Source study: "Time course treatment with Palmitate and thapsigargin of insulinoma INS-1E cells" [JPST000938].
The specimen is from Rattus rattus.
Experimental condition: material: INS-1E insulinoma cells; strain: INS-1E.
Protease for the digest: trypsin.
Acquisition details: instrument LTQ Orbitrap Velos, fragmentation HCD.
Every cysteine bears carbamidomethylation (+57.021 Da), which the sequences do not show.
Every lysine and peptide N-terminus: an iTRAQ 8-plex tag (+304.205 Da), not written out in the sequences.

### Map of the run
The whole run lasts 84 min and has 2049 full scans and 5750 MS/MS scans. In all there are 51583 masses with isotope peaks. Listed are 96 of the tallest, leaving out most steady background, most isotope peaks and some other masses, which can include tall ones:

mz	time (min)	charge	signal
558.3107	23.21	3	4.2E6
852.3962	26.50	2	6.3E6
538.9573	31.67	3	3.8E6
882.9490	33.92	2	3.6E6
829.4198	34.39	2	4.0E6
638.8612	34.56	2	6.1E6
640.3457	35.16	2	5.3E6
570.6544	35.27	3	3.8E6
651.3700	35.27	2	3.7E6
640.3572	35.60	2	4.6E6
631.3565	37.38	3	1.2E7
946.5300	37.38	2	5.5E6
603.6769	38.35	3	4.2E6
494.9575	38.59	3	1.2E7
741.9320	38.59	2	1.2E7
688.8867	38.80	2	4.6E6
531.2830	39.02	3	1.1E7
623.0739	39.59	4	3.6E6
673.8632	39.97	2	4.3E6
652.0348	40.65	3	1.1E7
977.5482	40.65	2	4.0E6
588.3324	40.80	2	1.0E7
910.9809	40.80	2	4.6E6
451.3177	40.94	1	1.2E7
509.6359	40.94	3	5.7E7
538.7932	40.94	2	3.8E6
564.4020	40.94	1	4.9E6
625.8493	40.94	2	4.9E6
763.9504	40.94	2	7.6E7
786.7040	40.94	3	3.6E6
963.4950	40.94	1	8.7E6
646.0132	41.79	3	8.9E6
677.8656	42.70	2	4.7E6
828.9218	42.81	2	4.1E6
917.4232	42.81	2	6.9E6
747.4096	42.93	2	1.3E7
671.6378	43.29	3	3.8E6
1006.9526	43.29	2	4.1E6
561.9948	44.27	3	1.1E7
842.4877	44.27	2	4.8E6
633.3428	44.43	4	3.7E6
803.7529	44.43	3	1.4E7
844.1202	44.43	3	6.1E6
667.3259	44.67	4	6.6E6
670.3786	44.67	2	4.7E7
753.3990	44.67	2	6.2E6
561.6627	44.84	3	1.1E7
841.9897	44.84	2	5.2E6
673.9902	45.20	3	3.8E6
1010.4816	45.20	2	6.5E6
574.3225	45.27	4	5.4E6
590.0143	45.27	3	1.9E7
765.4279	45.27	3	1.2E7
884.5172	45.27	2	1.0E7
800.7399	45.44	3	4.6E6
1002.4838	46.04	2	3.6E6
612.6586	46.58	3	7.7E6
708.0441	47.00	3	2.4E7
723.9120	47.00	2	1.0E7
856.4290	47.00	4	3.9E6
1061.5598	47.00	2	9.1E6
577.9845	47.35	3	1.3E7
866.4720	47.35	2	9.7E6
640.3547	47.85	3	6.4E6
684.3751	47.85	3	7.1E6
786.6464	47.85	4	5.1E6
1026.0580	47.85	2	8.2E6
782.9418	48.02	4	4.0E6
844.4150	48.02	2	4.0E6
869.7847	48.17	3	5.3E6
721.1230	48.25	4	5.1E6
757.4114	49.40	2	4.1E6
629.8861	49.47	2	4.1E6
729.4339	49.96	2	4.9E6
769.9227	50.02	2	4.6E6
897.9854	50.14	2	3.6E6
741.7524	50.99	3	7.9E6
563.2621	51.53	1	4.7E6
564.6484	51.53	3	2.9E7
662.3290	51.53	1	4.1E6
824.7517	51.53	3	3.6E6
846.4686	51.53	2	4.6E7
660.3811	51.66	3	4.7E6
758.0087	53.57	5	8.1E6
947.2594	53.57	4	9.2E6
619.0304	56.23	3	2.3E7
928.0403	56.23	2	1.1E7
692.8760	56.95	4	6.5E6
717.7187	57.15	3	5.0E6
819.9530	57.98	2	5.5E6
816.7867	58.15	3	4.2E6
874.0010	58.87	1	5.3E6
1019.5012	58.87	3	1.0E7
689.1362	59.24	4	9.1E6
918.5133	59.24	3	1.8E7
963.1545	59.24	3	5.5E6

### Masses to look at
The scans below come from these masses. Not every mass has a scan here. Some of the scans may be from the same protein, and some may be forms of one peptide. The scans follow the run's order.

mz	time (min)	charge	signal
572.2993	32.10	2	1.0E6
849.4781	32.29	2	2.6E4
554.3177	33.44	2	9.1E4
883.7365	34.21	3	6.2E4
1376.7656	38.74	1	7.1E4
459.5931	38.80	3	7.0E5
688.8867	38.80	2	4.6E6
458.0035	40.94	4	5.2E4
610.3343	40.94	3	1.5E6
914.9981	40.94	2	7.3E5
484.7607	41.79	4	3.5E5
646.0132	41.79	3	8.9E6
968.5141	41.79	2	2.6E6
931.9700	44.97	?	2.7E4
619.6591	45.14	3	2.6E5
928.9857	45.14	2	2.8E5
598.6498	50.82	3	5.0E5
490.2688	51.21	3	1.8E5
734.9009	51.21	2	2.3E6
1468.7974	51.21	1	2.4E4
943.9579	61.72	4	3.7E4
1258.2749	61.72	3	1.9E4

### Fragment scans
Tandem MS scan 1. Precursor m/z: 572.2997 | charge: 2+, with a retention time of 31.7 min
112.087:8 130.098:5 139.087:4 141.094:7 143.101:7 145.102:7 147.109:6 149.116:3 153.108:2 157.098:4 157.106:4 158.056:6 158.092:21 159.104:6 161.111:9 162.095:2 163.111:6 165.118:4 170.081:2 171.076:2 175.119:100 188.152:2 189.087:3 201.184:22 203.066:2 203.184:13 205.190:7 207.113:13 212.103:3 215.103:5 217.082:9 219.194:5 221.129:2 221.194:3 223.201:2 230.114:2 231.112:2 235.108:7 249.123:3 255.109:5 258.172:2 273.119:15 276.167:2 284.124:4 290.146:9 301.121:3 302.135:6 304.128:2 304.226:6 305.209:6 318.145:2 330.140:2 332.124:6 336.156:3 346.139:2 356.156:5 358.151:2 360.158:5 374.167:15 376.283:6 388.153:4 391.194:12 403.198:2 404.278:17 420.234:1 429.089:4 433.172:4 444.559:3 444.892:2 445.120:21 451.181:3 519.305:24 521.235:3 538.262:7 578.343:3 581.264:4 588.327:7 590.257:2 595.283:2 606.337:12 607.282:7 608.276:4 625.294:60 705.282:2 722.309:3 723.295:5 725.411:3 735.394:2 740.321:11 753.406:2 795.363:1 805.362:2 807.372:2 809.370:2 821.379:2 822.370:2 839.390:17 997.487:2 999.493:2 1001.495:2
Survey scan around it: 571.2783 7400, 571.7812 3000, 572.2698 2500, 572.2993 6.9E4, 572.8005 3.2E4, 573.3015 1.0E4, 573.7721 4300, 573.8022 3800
Shortlist: {"VDSFTDR": "secure"}
From: Protein phosphatase 1E (Ppm1e, Q80Z30, Rattus norvegicus)
Marked peaks:
  112.09 R-NH3 immonium
  157.11 y1-H2O
  158.09 y1-NH3
  175.12 y1
  189.09 int. TD-CO
  203.07 int. DS
  207.11 int. SF-CO
  217.08 int. TD
  221.13 int. FT-CO
  231.11 int. FT-H2O
  235.11 int. SF
  249.12 int. FT
  273.12 y2-NH3
  290.15 y2
  305.21 whole tag
  318.15 int. SFT-H2O
  336.16 int. SFT
  374.17 y3-NH3
  376.28 a1
  391.19 y3
  404.28 b1
  451.18 int. DSFT
  519.31 b2
  521.24 y4-NH3
  538.26 y4
  578.34 a3
  588.33 b3-H2O
  606.34 b3
  607.28 y5-H2O
  608.28 y5-H2O iso1
  625.29 y5
  722.31 y6-H2O
  723.30 y6-NH3
  725.41 a4
  735.39 b4-H2O
  740.32 y6
  753.41 b4

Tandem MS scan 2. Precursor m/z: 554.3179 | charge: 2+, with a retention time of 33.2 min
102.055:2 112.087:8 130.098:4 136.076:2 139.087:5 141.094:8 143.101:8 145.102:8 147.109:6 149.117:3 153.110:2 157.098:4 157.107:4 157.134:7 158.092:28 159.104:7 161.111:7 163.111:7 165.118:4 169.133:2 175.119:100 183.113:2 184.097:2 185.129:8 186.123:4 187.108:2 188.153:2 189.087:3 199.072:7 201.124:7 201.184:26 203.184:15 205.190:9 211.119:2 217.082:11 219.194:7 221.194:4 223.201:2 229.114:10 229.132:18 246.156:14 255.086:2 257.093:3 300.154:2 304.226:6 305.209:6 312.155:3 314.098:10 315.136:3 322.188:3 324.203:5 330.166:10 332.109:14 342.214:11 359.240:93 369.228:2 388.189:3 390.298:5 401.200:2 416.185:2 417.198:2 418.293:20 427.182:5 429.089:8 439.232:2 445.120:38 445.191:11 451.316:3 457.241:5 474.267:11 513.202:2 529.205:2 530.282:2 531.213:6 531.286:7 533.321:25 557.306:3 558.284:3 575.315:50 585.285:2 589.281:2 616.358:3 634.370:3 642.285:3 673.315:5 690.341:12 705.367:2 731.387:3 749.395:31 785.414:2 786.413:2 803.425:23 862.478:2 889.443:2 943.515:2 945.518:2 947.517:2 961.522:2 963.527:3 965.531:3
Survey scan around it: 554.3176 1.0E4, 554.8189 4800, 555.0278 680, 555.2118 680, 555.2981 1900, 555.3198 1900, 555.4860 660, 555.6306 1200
Shortlist: {"LDTDLAR": "secure"}
From: Inhibitor of growth protein (Ing4, A0A8J8YN55, Rattus norvegicus)
Marked peaks:
  112.09 R-NH3 immonium
  157.11 y1-H2O
  157.13 int. LA-CO
  158.09 y1-NH3
  175.12 y1
  185.13 int. LA
  189.09 int. DT-CO
  199.07 int. DT-H2O
  201.12 int. DL-CO
  217.08 int. DT
  229.11 int. DL
  229.13 y2-NH3
  246.16 y2
  300.15 int. DLA
  305.21 whole tag
  312.16 int. TDL-H2O
  314.10 int. DTD-H2O
  330.17 int. TDL
  332.11 int. DTD
  342.21 y3-NH3
  359.24 y3
  390.30 a1
  401.20 int. TDLA
  418.29 b1
  445.19 int. DTDL
  457.24 y4-NH3
  474.27 y4
  533.32 b2
  557.31 y5-H2O
  558.28 y5-NH3
  575.32 y5
  616.36 b3-H2O
  634.37 b3
  673.32 y6-NH3
  690.34 y6
  731.39 b4-H2O
  749.40 b4
  862.48 b5

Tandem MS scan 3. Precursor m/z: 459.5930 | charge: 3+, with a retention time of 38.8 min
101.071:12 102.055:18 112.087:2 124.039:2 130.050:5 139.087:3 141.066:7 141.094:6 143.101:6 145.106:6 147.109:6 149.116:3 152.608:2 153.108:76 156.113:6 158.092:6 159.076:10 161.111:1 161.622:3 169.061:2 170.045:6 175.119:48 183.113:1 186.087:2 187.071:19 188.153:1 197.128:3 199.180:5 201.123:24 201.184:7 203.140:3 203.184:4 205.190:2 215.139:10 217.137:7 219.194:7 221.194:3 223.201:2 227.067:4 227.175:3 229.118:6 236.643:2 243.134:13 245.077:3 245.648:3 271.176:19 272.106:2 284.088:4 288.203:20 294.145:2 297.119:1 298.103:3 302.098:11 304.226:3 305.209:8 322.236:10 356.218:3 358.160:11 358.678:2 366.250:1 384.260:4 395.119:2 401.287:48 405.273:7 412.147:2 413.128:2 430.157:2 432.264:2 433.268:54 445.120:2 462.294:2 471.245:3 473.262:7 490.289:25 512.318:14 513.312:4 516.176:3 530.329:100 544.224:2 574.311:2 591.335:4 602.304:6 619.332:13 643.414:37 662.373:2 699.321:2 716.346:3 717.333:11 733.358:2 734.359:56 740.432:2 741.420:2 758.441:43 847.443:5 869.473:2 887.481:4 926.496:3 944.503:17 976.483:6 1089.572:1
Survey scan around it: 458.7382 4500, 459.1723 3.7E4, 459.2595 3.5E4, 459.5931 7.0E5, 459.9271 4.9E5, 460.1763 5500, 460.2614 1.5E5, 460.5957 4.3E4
Shortlist: {"QGEDIEIIR": "secure"}
From: FYN-binding protein 1 (Fyb1, D3ZIE4, Rattus norvegicus)
Marked peaks:
  101.07 Q immonium
  102.06 E immonium
  112.09 R-NH3 immonium
  158.09 y1-NH3
  159.08 int. GE-CO
  169.06 int. GE-H2O
  175.12 y1
  187.07 int. GE
  199.18 int. II-CO
  201.12 int. DI-CO
  215.14 int. IE-CO
  227.07 int. ED-H2O
  227.18 int. II
  229.12 int. DI
  243.13 int. IE
  245.08 int. ED
  271.18 y2-NH3
  284.09 int. GED-H2O
  288.20 y2
  302.10 int. GED
  305.21 whole tag
  356.22 int. IEI
  358.16 int. EDI
  384.26 y3-NH3
  401.29 y3
  405.27 a1
  433.27 b1
  462.29 a2
  471.25 int. DIEI
  473.26 b2-NH3
  490.29 b2
  512.32 y4-H2O
  530.33 y4
  591.34 a3
  602.30 b3-NH3
  619.33 b3
  643.41 y5
  716.35 b4-H2O
  717.33 b4-NH3
  734.36 b4
  740.43 y6-H2O
  741.42 y6-NH3
  758.44 y6
  847.44 b5
  869.47 y7-H2O
  887.48 y7
  926.50 y8-H2O
  944.50 y8
  976.48 b6
  1089.57 b7

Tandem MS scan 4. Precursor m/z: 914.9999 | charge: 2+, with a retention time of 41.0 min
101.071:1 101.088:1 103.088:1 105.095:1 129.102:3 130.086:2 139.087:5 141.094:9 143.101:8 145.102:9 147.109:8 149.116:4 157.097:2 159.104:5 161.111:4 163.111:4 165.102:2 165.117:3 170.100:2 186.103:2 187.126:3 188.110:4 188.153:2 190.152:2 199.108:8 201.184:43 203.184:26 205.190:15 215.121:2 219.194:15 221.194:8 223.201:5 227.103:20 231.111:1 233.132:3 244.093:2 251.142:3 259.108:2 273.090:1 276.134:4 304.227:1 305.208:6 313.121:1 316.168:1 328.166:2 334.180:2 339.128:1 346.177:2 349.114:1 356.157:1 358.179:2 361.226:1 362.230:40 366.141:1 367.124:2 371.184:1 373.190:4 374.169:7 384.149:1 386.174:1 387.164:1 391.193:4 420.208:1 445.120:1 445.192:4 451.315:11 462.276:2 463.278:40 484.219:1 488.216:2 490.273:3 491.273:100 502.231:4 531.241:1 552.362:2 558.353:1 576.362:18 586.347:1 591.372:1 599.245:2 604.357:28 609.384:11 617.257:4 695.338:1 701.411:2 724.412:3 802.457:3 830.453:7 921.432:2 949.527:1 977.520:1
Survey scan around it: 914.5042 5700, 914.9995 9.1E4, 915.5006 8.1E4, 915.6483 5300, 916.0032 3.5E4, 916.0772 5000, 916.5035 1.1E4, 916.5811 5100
Shortlist: {"GELPEFQDGTK": "secure"}
From: AH receptor-interacting protein (Aip, Q5FWY5, Rattus norvegicus)
Marked peaks:
  101.07 Q immonium
  199.11 int. PE-CO
  227.10 int. PE
  244.09 int. QD
  276.13 int. FQ
  305.21 whole tag
  356.16 int. PEF-H2O
  362.23 b1
  374.17 int. PEF
  451.32 y1
  463.28 a2
  491.27 b2
  502.23 int. PEFQ
  552.36 y2
  576.36 a3
  586.35 b3-H2O
  591.37 y3-H2O
  604.36 b3
  609.38 y3
  617.26 int. PEFQD
  701.41 b4
  724.41 y4
  802.46 a5
  830.45 b5
  949.53 a6
  977.52 b6

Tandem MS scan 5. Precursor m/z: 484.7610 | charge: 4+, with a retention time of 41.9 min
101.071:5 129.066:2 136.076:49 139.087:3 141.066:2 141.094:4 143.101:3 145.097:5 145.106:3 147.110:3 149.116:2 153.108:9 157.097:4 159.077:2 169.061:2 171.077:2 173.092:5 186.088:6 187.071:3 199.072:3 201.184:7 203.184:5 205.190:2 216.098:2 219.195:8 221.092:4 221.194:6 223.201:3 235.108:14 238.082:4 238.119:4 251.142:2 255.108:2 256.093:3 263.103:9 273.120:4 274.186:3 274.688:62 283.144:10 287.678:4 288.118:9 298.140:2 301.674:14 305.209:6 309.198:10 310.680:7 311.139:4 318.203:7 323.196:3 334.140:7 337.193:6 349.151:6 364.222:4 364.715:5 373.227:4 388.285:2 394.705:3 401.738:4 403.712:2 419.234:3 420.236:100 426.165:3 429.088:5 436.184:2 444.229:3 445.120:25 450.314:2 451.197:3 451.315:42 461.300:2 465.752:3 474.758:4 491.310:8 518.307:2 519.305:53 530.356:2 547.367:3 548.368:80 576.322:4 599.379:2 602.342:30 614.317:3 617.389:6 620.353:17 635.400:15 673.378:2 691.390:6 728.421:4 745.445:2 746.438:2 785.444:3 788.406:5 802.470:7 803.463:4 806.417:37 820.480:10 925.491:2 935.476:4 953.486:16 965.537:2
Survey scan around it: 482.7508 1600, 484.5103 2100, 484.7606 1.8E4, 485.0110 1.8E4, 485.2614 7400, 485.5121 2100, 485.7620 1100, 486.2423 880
Shortlist: {"DVTADFYGQSPK": "secure"}
From: Dipeptidyl peptidase 2 (Dpp7, Q9EPB1, Rattus norvegicus)
Marked peaks:
  101.07 Q immonium
  136.08 Y immonium
  145.10 int. TA-CO
  159.08 int. AD-CO
  173.09 int. TA
  186.09 int. GQ
  187.07 int. AD
  216.10 int. QS
  221.09 int. YG
  235.11 int. DF-CO
  255.11 int. GQS-H2O
  263.10 int. DF
  273.12 int. GQS
  274.69 y2^2+
  283.14 int. FY-CO
  288.12 int. TAD
  305.21 whole tag
  309.20 y3-H2O^2+
  311.14 int. FY
  318.20 y3^2+
  334.14 int. ADF
  349.15 int. YGQ
  373.23 y4-H2O^2+
  401.74 y5-H2O^2+
  420.24 b1
  426.17 int. DFY
  436.18 int. YGQS
  451.32 y1
  491.31 a2
  519.31 b2
  530.36 y2-H2O
  548.37 y2
  602.34 b3-H2O
  614.32 y8-H2O^2+
  617.39 y3-H2O
  620.35 b3
  635.40 y3
  673.38 b4-H2O
  691.39 b4
  745.45 y4-H2O
  746.44 y4-NH3
  788.41 b5-H2O
  802.47 y5-H2O
  803.46 y5-H2O iso1
  806.42 b5
  820.48 y5
  925.49 a6
  935.48 b6-H2O
  953.49 b6
  965.54 y6-H2O

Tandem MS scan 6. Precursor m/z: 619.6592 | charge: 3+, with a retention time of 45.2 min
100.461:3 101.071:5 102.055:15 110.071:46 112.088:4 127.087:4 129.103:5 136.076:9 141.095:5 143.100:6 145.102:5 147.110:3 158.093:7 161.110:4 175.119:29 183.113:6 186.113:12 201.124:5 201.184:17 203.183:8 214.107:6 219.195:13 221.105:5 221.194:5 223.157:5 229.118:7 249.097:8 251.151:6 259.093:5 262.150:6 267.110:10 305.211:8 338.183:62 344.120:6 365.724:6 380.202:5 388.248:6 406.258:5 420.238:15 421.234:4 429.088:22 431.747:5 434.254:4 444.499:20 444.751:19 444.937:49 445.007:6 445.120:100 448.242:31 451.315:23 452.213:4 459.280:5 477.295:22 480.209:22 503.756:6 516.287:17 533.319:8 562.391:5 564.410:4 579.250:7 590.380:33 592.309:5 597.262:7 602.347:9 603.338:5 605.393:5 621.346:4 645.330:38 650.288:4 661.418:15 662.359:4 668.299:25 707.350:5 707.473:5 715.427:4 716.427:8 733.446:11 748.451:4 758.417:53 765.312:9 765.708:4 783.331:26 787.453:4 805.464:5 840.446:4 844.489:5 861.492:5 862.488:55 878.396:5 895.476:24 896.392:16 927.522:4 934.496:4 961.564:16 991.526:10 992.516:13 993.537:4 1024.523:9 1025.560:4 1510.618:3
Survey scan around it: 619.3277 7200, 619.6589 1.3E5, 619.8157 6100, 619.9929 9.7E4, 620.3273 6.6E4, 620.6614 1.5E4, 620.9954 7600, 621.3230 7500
Shortlist: {"TALASGGVLDASGDYR": "secure"}
From: Beta-1,4-glucuronyltransferase 1 (B4gat1, D3ZHA1, Rattus norvegicus)
Marked peaks:
  112.09 R-NH3 immonium
  136.08 Y immonium
  158.09 y1-NH3
  175.12 y1
  305.21 whole tag
  338.18 y2
  406.26 b1
  459.28 b2-H2O
  477.30 b2
  562.39 a3
  579.25 y5-H2O
  590.38 b3
  597.26 y5
  650.29 y6-H2O
  661.42 b4
  668.30 y6
  748.45 b5
  765.31 y7-H2O
  783.33 y7
  787.45 b6-H2O
  805.46 b6
  844.49 b7-H2O
  862.49 b7
  878.40 y8-H2O
  961.56 b8

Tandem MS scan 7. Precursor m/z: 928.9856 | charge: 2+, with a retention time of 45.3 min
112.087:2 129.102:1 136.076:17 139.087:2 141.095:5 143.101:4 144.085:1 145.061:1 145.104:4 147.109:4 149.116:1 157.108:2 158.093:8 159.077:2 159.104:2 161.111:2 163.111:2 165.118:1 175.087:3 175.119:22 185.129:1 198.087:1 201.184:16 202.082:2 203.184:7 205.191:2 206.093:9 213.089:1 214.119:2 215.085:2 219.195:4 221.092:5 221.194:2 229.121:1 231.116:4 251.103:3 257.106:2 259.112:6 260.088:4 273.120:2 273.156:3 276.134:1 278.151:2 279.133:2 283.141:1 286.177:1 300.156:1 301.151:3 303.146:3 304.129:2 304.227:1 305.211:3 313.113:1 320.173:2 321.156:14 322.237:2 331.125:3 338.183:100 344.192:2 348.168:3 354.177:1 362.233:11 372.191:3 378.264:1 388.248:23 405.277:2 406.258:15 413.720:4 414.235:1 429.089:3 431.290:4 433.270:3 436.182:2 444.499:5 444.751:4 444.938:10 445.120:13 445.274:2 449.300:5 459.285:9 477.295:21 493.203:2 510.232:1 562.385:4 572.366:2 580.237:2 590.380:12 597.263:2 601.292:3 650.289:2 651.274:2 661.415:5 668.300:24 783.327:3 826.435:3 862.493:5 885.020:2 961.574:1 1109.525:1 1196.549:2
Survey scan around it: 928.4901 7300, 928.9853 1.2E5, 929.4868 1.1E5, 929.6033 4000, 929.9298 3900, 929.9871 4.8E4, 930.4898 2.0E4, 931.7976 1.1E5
Same neutral mass as scan 6, in a different charge state and at about the same time. The peaks in common include scan 6's b3, b4, b7, y1, y2, y5, y6 and y7.
Shortlist: {"TALASGGVLDASGDYR": "secure"}
From: Beta-1,4-glucuronyltransferase 1 (B4gat1, D3ZHA1, Rattus norvegicus)
Marked peaks:
  112.09 R-NH3 immonium
  136.08 Y immonium
  145.06 int. SG
  157.11 y1-H2O
  158.09 y1-NH3
  159.08 int. AS
  175.12 y1
  185.13 int. AL
  202.08 int. SGG
  214.12 int. GGV
  229.12 int. LD
  260.09 int. SGD
  273.12 int. ASGG
  300.16 int. LDA
  301.15 int. SGGV
  305.21 whole tag
  320.17 y2-H2O
  321.16 y2-NH3
  331.13 int. DASG
  338.18 y2
  378.26 a1
  406.26 b1
  436.18 y3-NH3
  449.30 a2
  459.29 b2-H2O
  477.30 b2
  493.20 y4-NH3
  510.23 y4
  562.39 a3
  572.37 b3-H2O
  580.24 y5-NH3
  590.38 b3
  597.26 y5
  650.29 y6-H2O
  651.27 y6-NH3
  661.42 b4
  668.30 y6
  783.33 y7
  862.49 b7
  1109.53 y11
  1196.55 y12

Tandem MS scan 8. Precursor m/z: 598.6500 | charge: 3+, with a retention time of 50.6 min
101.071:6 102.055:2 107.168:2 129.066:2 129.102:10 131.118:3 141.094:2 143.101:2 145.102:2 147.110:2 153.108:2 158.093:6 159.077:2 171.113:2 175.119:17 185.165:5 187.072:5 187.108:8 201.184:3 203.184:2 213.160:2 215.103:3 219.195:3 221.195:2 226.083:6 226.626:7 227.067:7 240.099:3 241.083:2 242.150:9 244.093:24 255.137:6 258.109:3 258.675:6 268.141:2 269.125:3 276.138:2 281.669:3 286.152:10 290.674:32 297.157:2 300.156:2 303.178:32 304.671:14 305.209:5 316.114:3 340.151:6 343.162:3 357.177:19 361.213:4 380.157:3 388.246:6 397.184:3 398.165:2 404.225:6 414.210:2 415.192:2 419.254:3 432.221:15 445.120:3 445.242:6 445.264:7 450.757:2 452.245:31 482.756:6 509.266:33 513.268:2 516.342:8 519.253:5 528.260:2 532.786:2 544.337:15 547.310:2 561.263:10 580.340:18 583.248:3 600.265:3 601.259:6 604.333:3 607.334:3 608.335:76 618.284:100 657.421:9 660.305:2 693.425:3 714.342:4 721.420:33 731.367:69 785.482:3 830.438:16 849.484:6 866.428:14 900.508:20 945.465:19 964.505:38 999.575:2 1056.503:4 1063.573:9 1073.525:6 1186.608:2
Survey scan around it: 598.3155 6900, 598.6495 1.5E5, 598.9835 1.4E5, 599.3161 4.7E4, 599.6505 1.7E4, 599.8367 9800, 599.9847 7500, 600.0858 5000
Shortlist: {"M[Oxidation]GVIQDVLGEEQR": "secure"}
From: Rho GTPase-activating protein 35 (Arhgap35, P81128, Rattus norvegicus)
Marked peaks:
  101.07 Q immonium
  102.06 E immonium
  158.09 y1-NH3
  159.08 int. GE-CO
  171.11 int. LG
  175.12 y1
  185.17 int. VI-CO
  187.07 int. GE
  187.11 int. DV-CO
  213.16 int. VI
  215.10 int. DV
  240.10 int. EQ-H2O
  242.15 int. IQ
  244.09 int. QD
  258.11 int. EQ
  286.15 y2-NH3
  300.16 int. LGE
  303.18 y2
  305.21 whole tag
  316.11 int. GEE
  343.16 int. QDV
  357.18 int. IQD
  414.21 y3-H2O
  415.19 y3-NH3
  432.22 y3
  452.25 b1
  509.27 b2
  528.26 y9-H2O^2+
  544.34 b3-CH4SO
  561.26 y4
  580.34 a3
  601.26 y5-NH3
  608.34 b3
  618.28 y5
  657.42 b4-CH4SO
  693.43 a4
  714.34 y6-NH3
  721.42 b4
  731.37 y6
  785.48 b5-CH4SO
  830.44 y7
  849.48 b5
  900.51 b6-CH4SO
  945.47 y8
  964.51 b6
  999.58 b7-CH4SO
  1056.50 y9-NH3
  1063.57 b7
  1073.53 y9
  1186.61 y10
Probably co-isolated: NQGFDVVLVDTAGR (3+, m/z 598.99): y4 404.23, y5 519.25, b2 547.31, b3 604.33, b5 866.43

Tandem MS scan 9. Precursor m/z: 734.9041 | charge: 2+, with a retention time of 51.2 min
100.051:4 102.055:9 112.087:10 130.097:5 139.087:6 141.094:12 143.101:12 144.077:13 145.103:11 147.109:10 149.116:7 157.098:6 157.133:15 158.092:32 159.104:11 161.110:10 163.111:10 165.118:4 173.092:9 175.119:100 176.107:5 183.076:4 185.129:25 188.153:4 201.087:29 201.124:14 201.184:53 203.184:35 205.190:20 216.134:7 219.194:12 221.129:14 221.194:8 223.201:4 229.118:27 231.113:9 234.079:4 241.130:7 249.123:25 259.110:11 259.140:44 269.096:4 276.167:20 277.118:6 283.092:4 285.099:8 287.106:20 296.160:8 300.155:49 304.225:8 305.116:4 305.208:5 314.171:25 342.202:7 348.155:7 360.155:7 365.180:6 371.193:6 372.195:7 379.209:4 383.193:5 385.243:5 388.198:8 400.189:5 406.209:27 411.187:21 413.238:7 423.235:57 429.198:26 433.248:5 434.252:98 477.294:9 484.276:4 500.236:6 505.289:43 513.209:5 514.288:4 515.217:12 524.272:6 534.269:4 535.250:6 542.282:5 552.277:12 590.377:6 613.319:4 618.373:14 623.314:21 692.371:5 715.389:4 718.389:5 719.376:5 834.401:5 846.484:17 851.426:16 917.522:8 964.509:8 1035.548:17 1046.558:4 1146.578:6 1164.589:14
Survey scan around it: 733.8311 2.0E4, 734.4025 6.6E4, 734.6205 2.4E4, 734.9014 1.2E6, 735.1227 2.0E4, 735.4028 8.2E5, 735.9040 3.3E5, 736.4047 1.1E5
Shortlist: {"EALDLAEFTR": "secure"}
From: FUN14 domain-containing protein 2 (Fundc2, A0ABK0L7N0, Rattus norvegicus)
Marked peaks:
  102.06 E immonium
  112.09 R-NH3 immonium
  157.13 int. AL-CO
  158.09 y1-NH3
  173.09 int. AE-CO
  175.12 y1
  183.08 int. AE-H2O
  185.13 int. AL
  201.09 int. AE
  201.12 int. LD-CO
  221.13 int. FT-CO
  229.12 int. LD
  231.11 int. FT-H2O
  249.12 int. FT
  259.11 int. EF-H2O
  259.14 y2-NH3
  276.17 y2
  277.12 int. EF
  296.16 int. LAE-H2O
  300.16 int. ALD
  305.21 whole tag
  314.17 int. LAE
  342.20 int. LDL
  348.16 int. AEF
  406.21 y3-NH3
  413.24 int. ALDL
  423.24 y3
  429.20 int. DLAE
  434.25 b1
  477.29 a2
  505.29 b2
  534.27 y4-H2O
  535.25 y4-NH3
  552.28 y4
  590.38 a3
  618.37 b3
  623.31 y5
  715.39 b4-H2O
  718.39 y6-H2O
  719.38 y6-NH3
  834.40 y7-NH3
  846.48 b5
  851.43 y7
  917.52 b6
  964.51 y8
  1035.55 y9
  1046.56 b7

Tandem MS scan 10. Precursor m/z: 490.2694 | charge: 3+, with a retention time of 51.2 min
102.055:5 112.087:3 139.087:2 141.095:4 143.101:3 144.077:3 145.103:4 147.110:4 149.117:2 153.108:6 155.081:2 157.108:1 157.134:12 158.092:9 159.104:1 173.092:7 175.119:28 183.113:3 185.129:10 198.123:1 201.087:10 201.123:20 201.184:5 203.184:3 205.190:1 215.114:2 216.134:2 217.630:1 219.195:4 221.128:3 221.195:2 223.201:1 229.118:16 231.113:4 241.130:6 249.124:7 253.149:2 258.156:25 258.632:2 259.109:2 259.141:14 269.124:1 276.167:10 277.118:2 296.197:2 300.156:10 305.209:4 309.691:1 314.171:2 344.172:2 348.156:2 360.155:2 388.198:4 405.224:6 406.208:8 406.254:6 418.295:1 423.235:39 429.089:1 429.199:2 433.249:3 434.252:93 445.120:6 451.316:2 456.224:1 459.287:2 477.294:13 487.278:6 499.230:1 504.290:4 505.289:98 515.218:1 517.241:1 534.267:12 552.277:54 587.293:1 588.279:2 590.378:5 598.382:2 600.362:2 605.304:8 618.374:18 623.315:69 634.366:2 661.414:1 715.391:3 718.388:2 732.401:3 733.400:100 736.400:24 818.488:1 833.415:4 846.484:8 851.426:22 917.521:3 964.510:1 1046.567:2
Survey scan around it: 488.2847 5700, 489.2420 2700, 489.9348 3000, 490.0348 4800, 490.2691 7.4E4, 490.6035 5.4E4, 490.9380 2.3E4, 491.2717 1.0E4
Same neutral mass as scan 9, in a different charge state and at about the same time. The peaks in common include that scan's b7, y1, y2, y3, y4, y5, y7 and y8.
Shortlist: {"EALDLAEFTR": "secure"}
From: FUN14 domain-containing protein 2 (Fundc2, A0ABK0L7N0, Rattus norvegicus)
Marked peaks:
  102.06 E immonium
  112.09 R-NH3 immonium
  157.11 y1-H2O
  157.13 int. AL-CO
  158.09 y1-NH3
  173.09 int. AE-CO
  175.12 y1
  185.13 int. AL
  201.09 int. AE
  201.12 int. LD-CO
  221.13 int. FT-CO
  229.12 int. LD
  231.11 int. FT-H2O
  249.12 int. FT
  258.16 y2-H2O
  259.11 int. EF-H2O
  259.14 y2-NH3
  276.17 y2
  277.12 int. EF
  300.16 int. ALD
  305.21 whole tag
  314.17 int. LAE
  348.16 int. AEF
  405.22 y3-H2O
  406.21 y3-NH3
  423.24 y3
  429.20 int. DLAE
  434.25 b1
  477.29 a2
  487.28 b2-H2O
  505.29 b2
  534.27 y4-H2O
  552.28 y4
  590.38 a3
  600.36 b3-H2O
  605.30 y5-H2O
  618.37 b3
  623.32 y5
  715.39 b4-H2O
  718.39 y6-H2O
  733.40 b4
  736.40 y6
  818.49 a5
  833.42 y7-H2O
  846.48 b5
  851.43 y7
  917.52 b6
  964.51 y8
  1046.57 b7

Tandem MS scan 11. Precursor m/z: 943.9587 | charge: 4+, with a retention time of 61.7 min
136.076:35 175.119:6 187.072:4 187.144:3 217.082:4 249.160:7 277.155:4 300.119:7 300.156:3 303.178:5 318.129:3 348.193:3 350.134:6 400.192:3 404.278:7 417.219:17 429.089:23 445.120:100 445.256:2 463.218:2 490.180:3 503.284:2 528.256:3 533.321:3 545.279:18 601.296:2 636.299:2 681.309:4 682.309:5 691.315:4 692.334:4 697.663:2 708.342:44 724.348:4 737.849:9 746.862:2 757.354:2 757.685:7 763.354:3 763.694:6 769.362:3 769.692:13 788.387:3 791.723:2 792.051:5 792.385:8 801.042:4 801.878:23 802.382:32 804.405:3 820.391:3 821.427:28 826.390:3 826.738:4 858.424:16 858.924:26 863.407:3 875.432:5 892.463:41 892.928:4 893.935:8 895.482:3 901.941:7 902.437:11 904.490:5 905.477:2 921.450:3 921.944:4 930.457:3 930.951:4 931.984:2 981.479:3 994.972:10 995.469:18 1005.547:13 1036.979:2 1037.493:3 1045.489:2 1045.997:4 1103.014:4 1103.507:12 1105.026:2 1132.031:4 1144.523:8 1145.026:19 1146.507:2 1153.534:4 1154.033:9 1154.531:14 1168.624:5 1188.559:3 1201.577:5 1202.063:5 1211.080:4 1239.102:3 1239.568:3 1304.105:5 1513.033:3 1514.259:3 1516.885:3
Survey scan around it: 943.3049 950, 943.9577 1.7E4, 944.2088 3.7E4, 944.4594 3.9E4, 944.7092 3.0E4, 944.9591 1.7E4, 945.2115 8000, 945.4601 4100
Shortlist: {"VEELEHCCIQLSGETDTIGEYIALYQNQR": "secure"}
From: Golgin subfamily A member 2 (Golga2, Q62839, Rattus norvegicus)
Marked peaks:
  136.08 Y immonium
  175.12 y1
  187.07 int. GE
  217.08 int. TD
  249.16 int. YI-CO
  277.16 int. YI
  300.12 int. TDT-H2O
  300.16 int. IGE
  303.18 y2
  318.13 int. TDT
  348.19 int. YIA
  350.13 int. GEY
  400.19 y3-NH3
  404.28 b1
  417.22 y3
  463.22 int. IGEY
  503.28 y8^2+
  528.26 y4-NH3
  533.32 b2
  545.28 y4
  601.30 b7^2+
  681.31 b8^2+
  691.32 y5-NH3
  708.34 y5
  737.85 b9^2+
  801.88 b10^2+
  802.38 b10^2+ iso1
  804.41 y6-NH3
  821.43 y6
  858.42 b11^2+
  858.92 b11^2+ iso1
  875.43 y7-NH3
  892.46 y7
  901.94 b12^2+
  902.44 b12^2+ iso1
  904.49 b5
  921.45 b13-H2O^2+
  921.94 b13-NH3^2+
  930.46 b13^2+
  930.95 b13^2+ iso1
  994.97 b14^2+
  995.47 b14^2+ iso1
  1005.55 y8
  1036.98 b15-NH3^2+
  1037.49 b15-NH3^2+ iso1
  1045.49 b15^2+
  1046.00 b15^2+ iso1
  1103.01 b16^2+
  1144.52 b17-H2O^2+
  1145.03 b17-NH3^2+
  1153.53 b17^2+
  1154.03 b17^2+ iso1
  1154.53 b17^2+ iso2
  1168.62 y9
  1201.58 b7

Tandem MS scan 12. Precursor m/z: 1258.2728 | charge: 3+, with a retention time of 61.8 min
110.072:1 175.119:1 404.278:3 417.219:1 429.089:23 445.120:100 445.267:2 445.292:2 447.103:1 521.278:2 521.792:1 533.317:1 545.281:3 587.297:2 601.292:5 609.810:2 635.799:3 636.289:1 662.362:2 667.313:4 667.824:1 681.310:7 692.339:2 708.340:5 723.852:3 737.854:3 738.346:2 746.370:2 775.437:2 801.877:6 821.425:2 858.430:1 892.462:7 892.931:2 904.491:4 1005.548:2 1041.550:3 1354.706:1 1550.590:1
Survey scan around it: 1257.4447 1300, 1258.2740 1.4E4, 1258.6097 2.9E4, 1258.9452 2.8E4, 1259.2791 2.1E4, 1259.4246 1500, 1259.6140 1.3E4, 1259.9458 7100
Same neutral mass as scan 11, at another charge and at about the same time. Recurring here: scan 11's b11^2+, y1, y3, y4, y5, y6, y7 and y8.
Shortlist: {"VEELEHCCIQLSGETDTIGEYIALYQNQR": "secure"}
From: Golgin subfamily A member 2 (Golga2, Q62839, Rattus norvegicus)
Marked peaks:
  110.07 H immonium
  175.12 y1
  404.28 b1
  417.22 y3
  521.28 b6^2+
  533.32 b2
  545.28 y4
  601.29 b7^2+
  662.36 b3
  681.31 b8^2+
  708.34 y5
  737.85 b9^2+
  738.35 b9^2+ iso1
  775.44 b4
  801.88 b10^2+
  821.43 y6
  858.43 b11^2+
  892.46 y7
  892.93 y15^2+
  904.49 b5
  1005.55 y8
  1041.55 b6

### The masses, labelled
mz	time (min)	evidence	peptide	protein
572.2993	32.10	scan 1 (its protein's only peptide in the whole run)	VDSFTDR	Ppm1e (rests on one peptide)
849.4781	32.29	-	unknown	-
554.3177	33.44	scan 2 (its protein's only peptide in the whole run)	LDTDLAR	Ing4 (rests on one peptide)
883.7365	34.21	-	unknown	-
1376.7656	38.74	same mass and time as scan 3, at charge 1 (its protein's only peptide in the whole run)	QGEDIEIIR	Fyb1 (rests on one peptide)
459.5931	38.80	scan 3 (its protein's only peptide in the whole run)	QGEDIEIIR	Fyb1 (rests on one peptide)
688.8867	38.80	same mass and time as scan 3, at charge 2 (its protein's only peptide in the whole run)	QGEDIEIIR	Fyb1 (rests on one peptide)
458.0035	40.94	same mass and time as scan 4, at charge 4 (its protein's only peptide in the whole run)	GELPEFQDGTK	Aip (rests on one peptide)
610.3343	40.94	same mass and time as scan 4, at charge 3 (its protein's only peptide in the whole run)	GELPEFQDGTK	Aip (rests on one peptide)
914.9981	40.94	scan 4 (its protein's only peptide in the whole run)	GELPEFQDGTK	Aip (rests on one peptide)
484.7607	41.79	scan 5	DVTADFYGQSPK	Dpp7
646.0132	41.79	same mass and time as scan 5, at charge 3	DVTADFYGQSPK	Dpp7
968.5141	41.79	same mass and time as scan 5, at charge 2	DVTADFYGQSPK	Dpp7
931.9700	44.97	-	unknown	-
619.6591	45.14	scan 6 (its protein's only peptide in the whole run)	TALASGGVLDASGDYR	B4gat1 (rests on one peptide)
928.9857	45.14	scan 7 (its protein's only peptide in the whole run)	TALASGGVLDASGDYR	B4gat1 (rests on one peptide)
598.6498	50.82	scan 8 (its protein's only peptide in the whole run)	M[Oxidation]GVIQDVLGEEQR	Arhgap35 (rests on one peptide)
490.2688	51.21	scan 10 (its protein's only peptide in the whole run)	EALDLAEFTR	Fundc2 (rests on one peptide)
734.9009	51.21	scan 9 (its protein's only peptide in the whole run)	EALDLAEFTR	Fundc2 (rests on one peptide)
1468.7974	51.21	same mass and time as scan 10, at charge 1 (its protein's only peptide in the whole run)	EALDLAEFTR	Fundc2 (rests on one peptide)
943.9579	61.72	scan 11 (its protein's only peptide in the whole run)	VEELEHCCIQLSGETDTIGEYIALYQNQR	Golga2 (rests on one peptide)
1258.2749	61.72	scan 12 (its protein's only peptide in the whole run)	VEELEHCCIQLSGETDTIGEYIALYQNQR	Golga2 (rests on one peptide)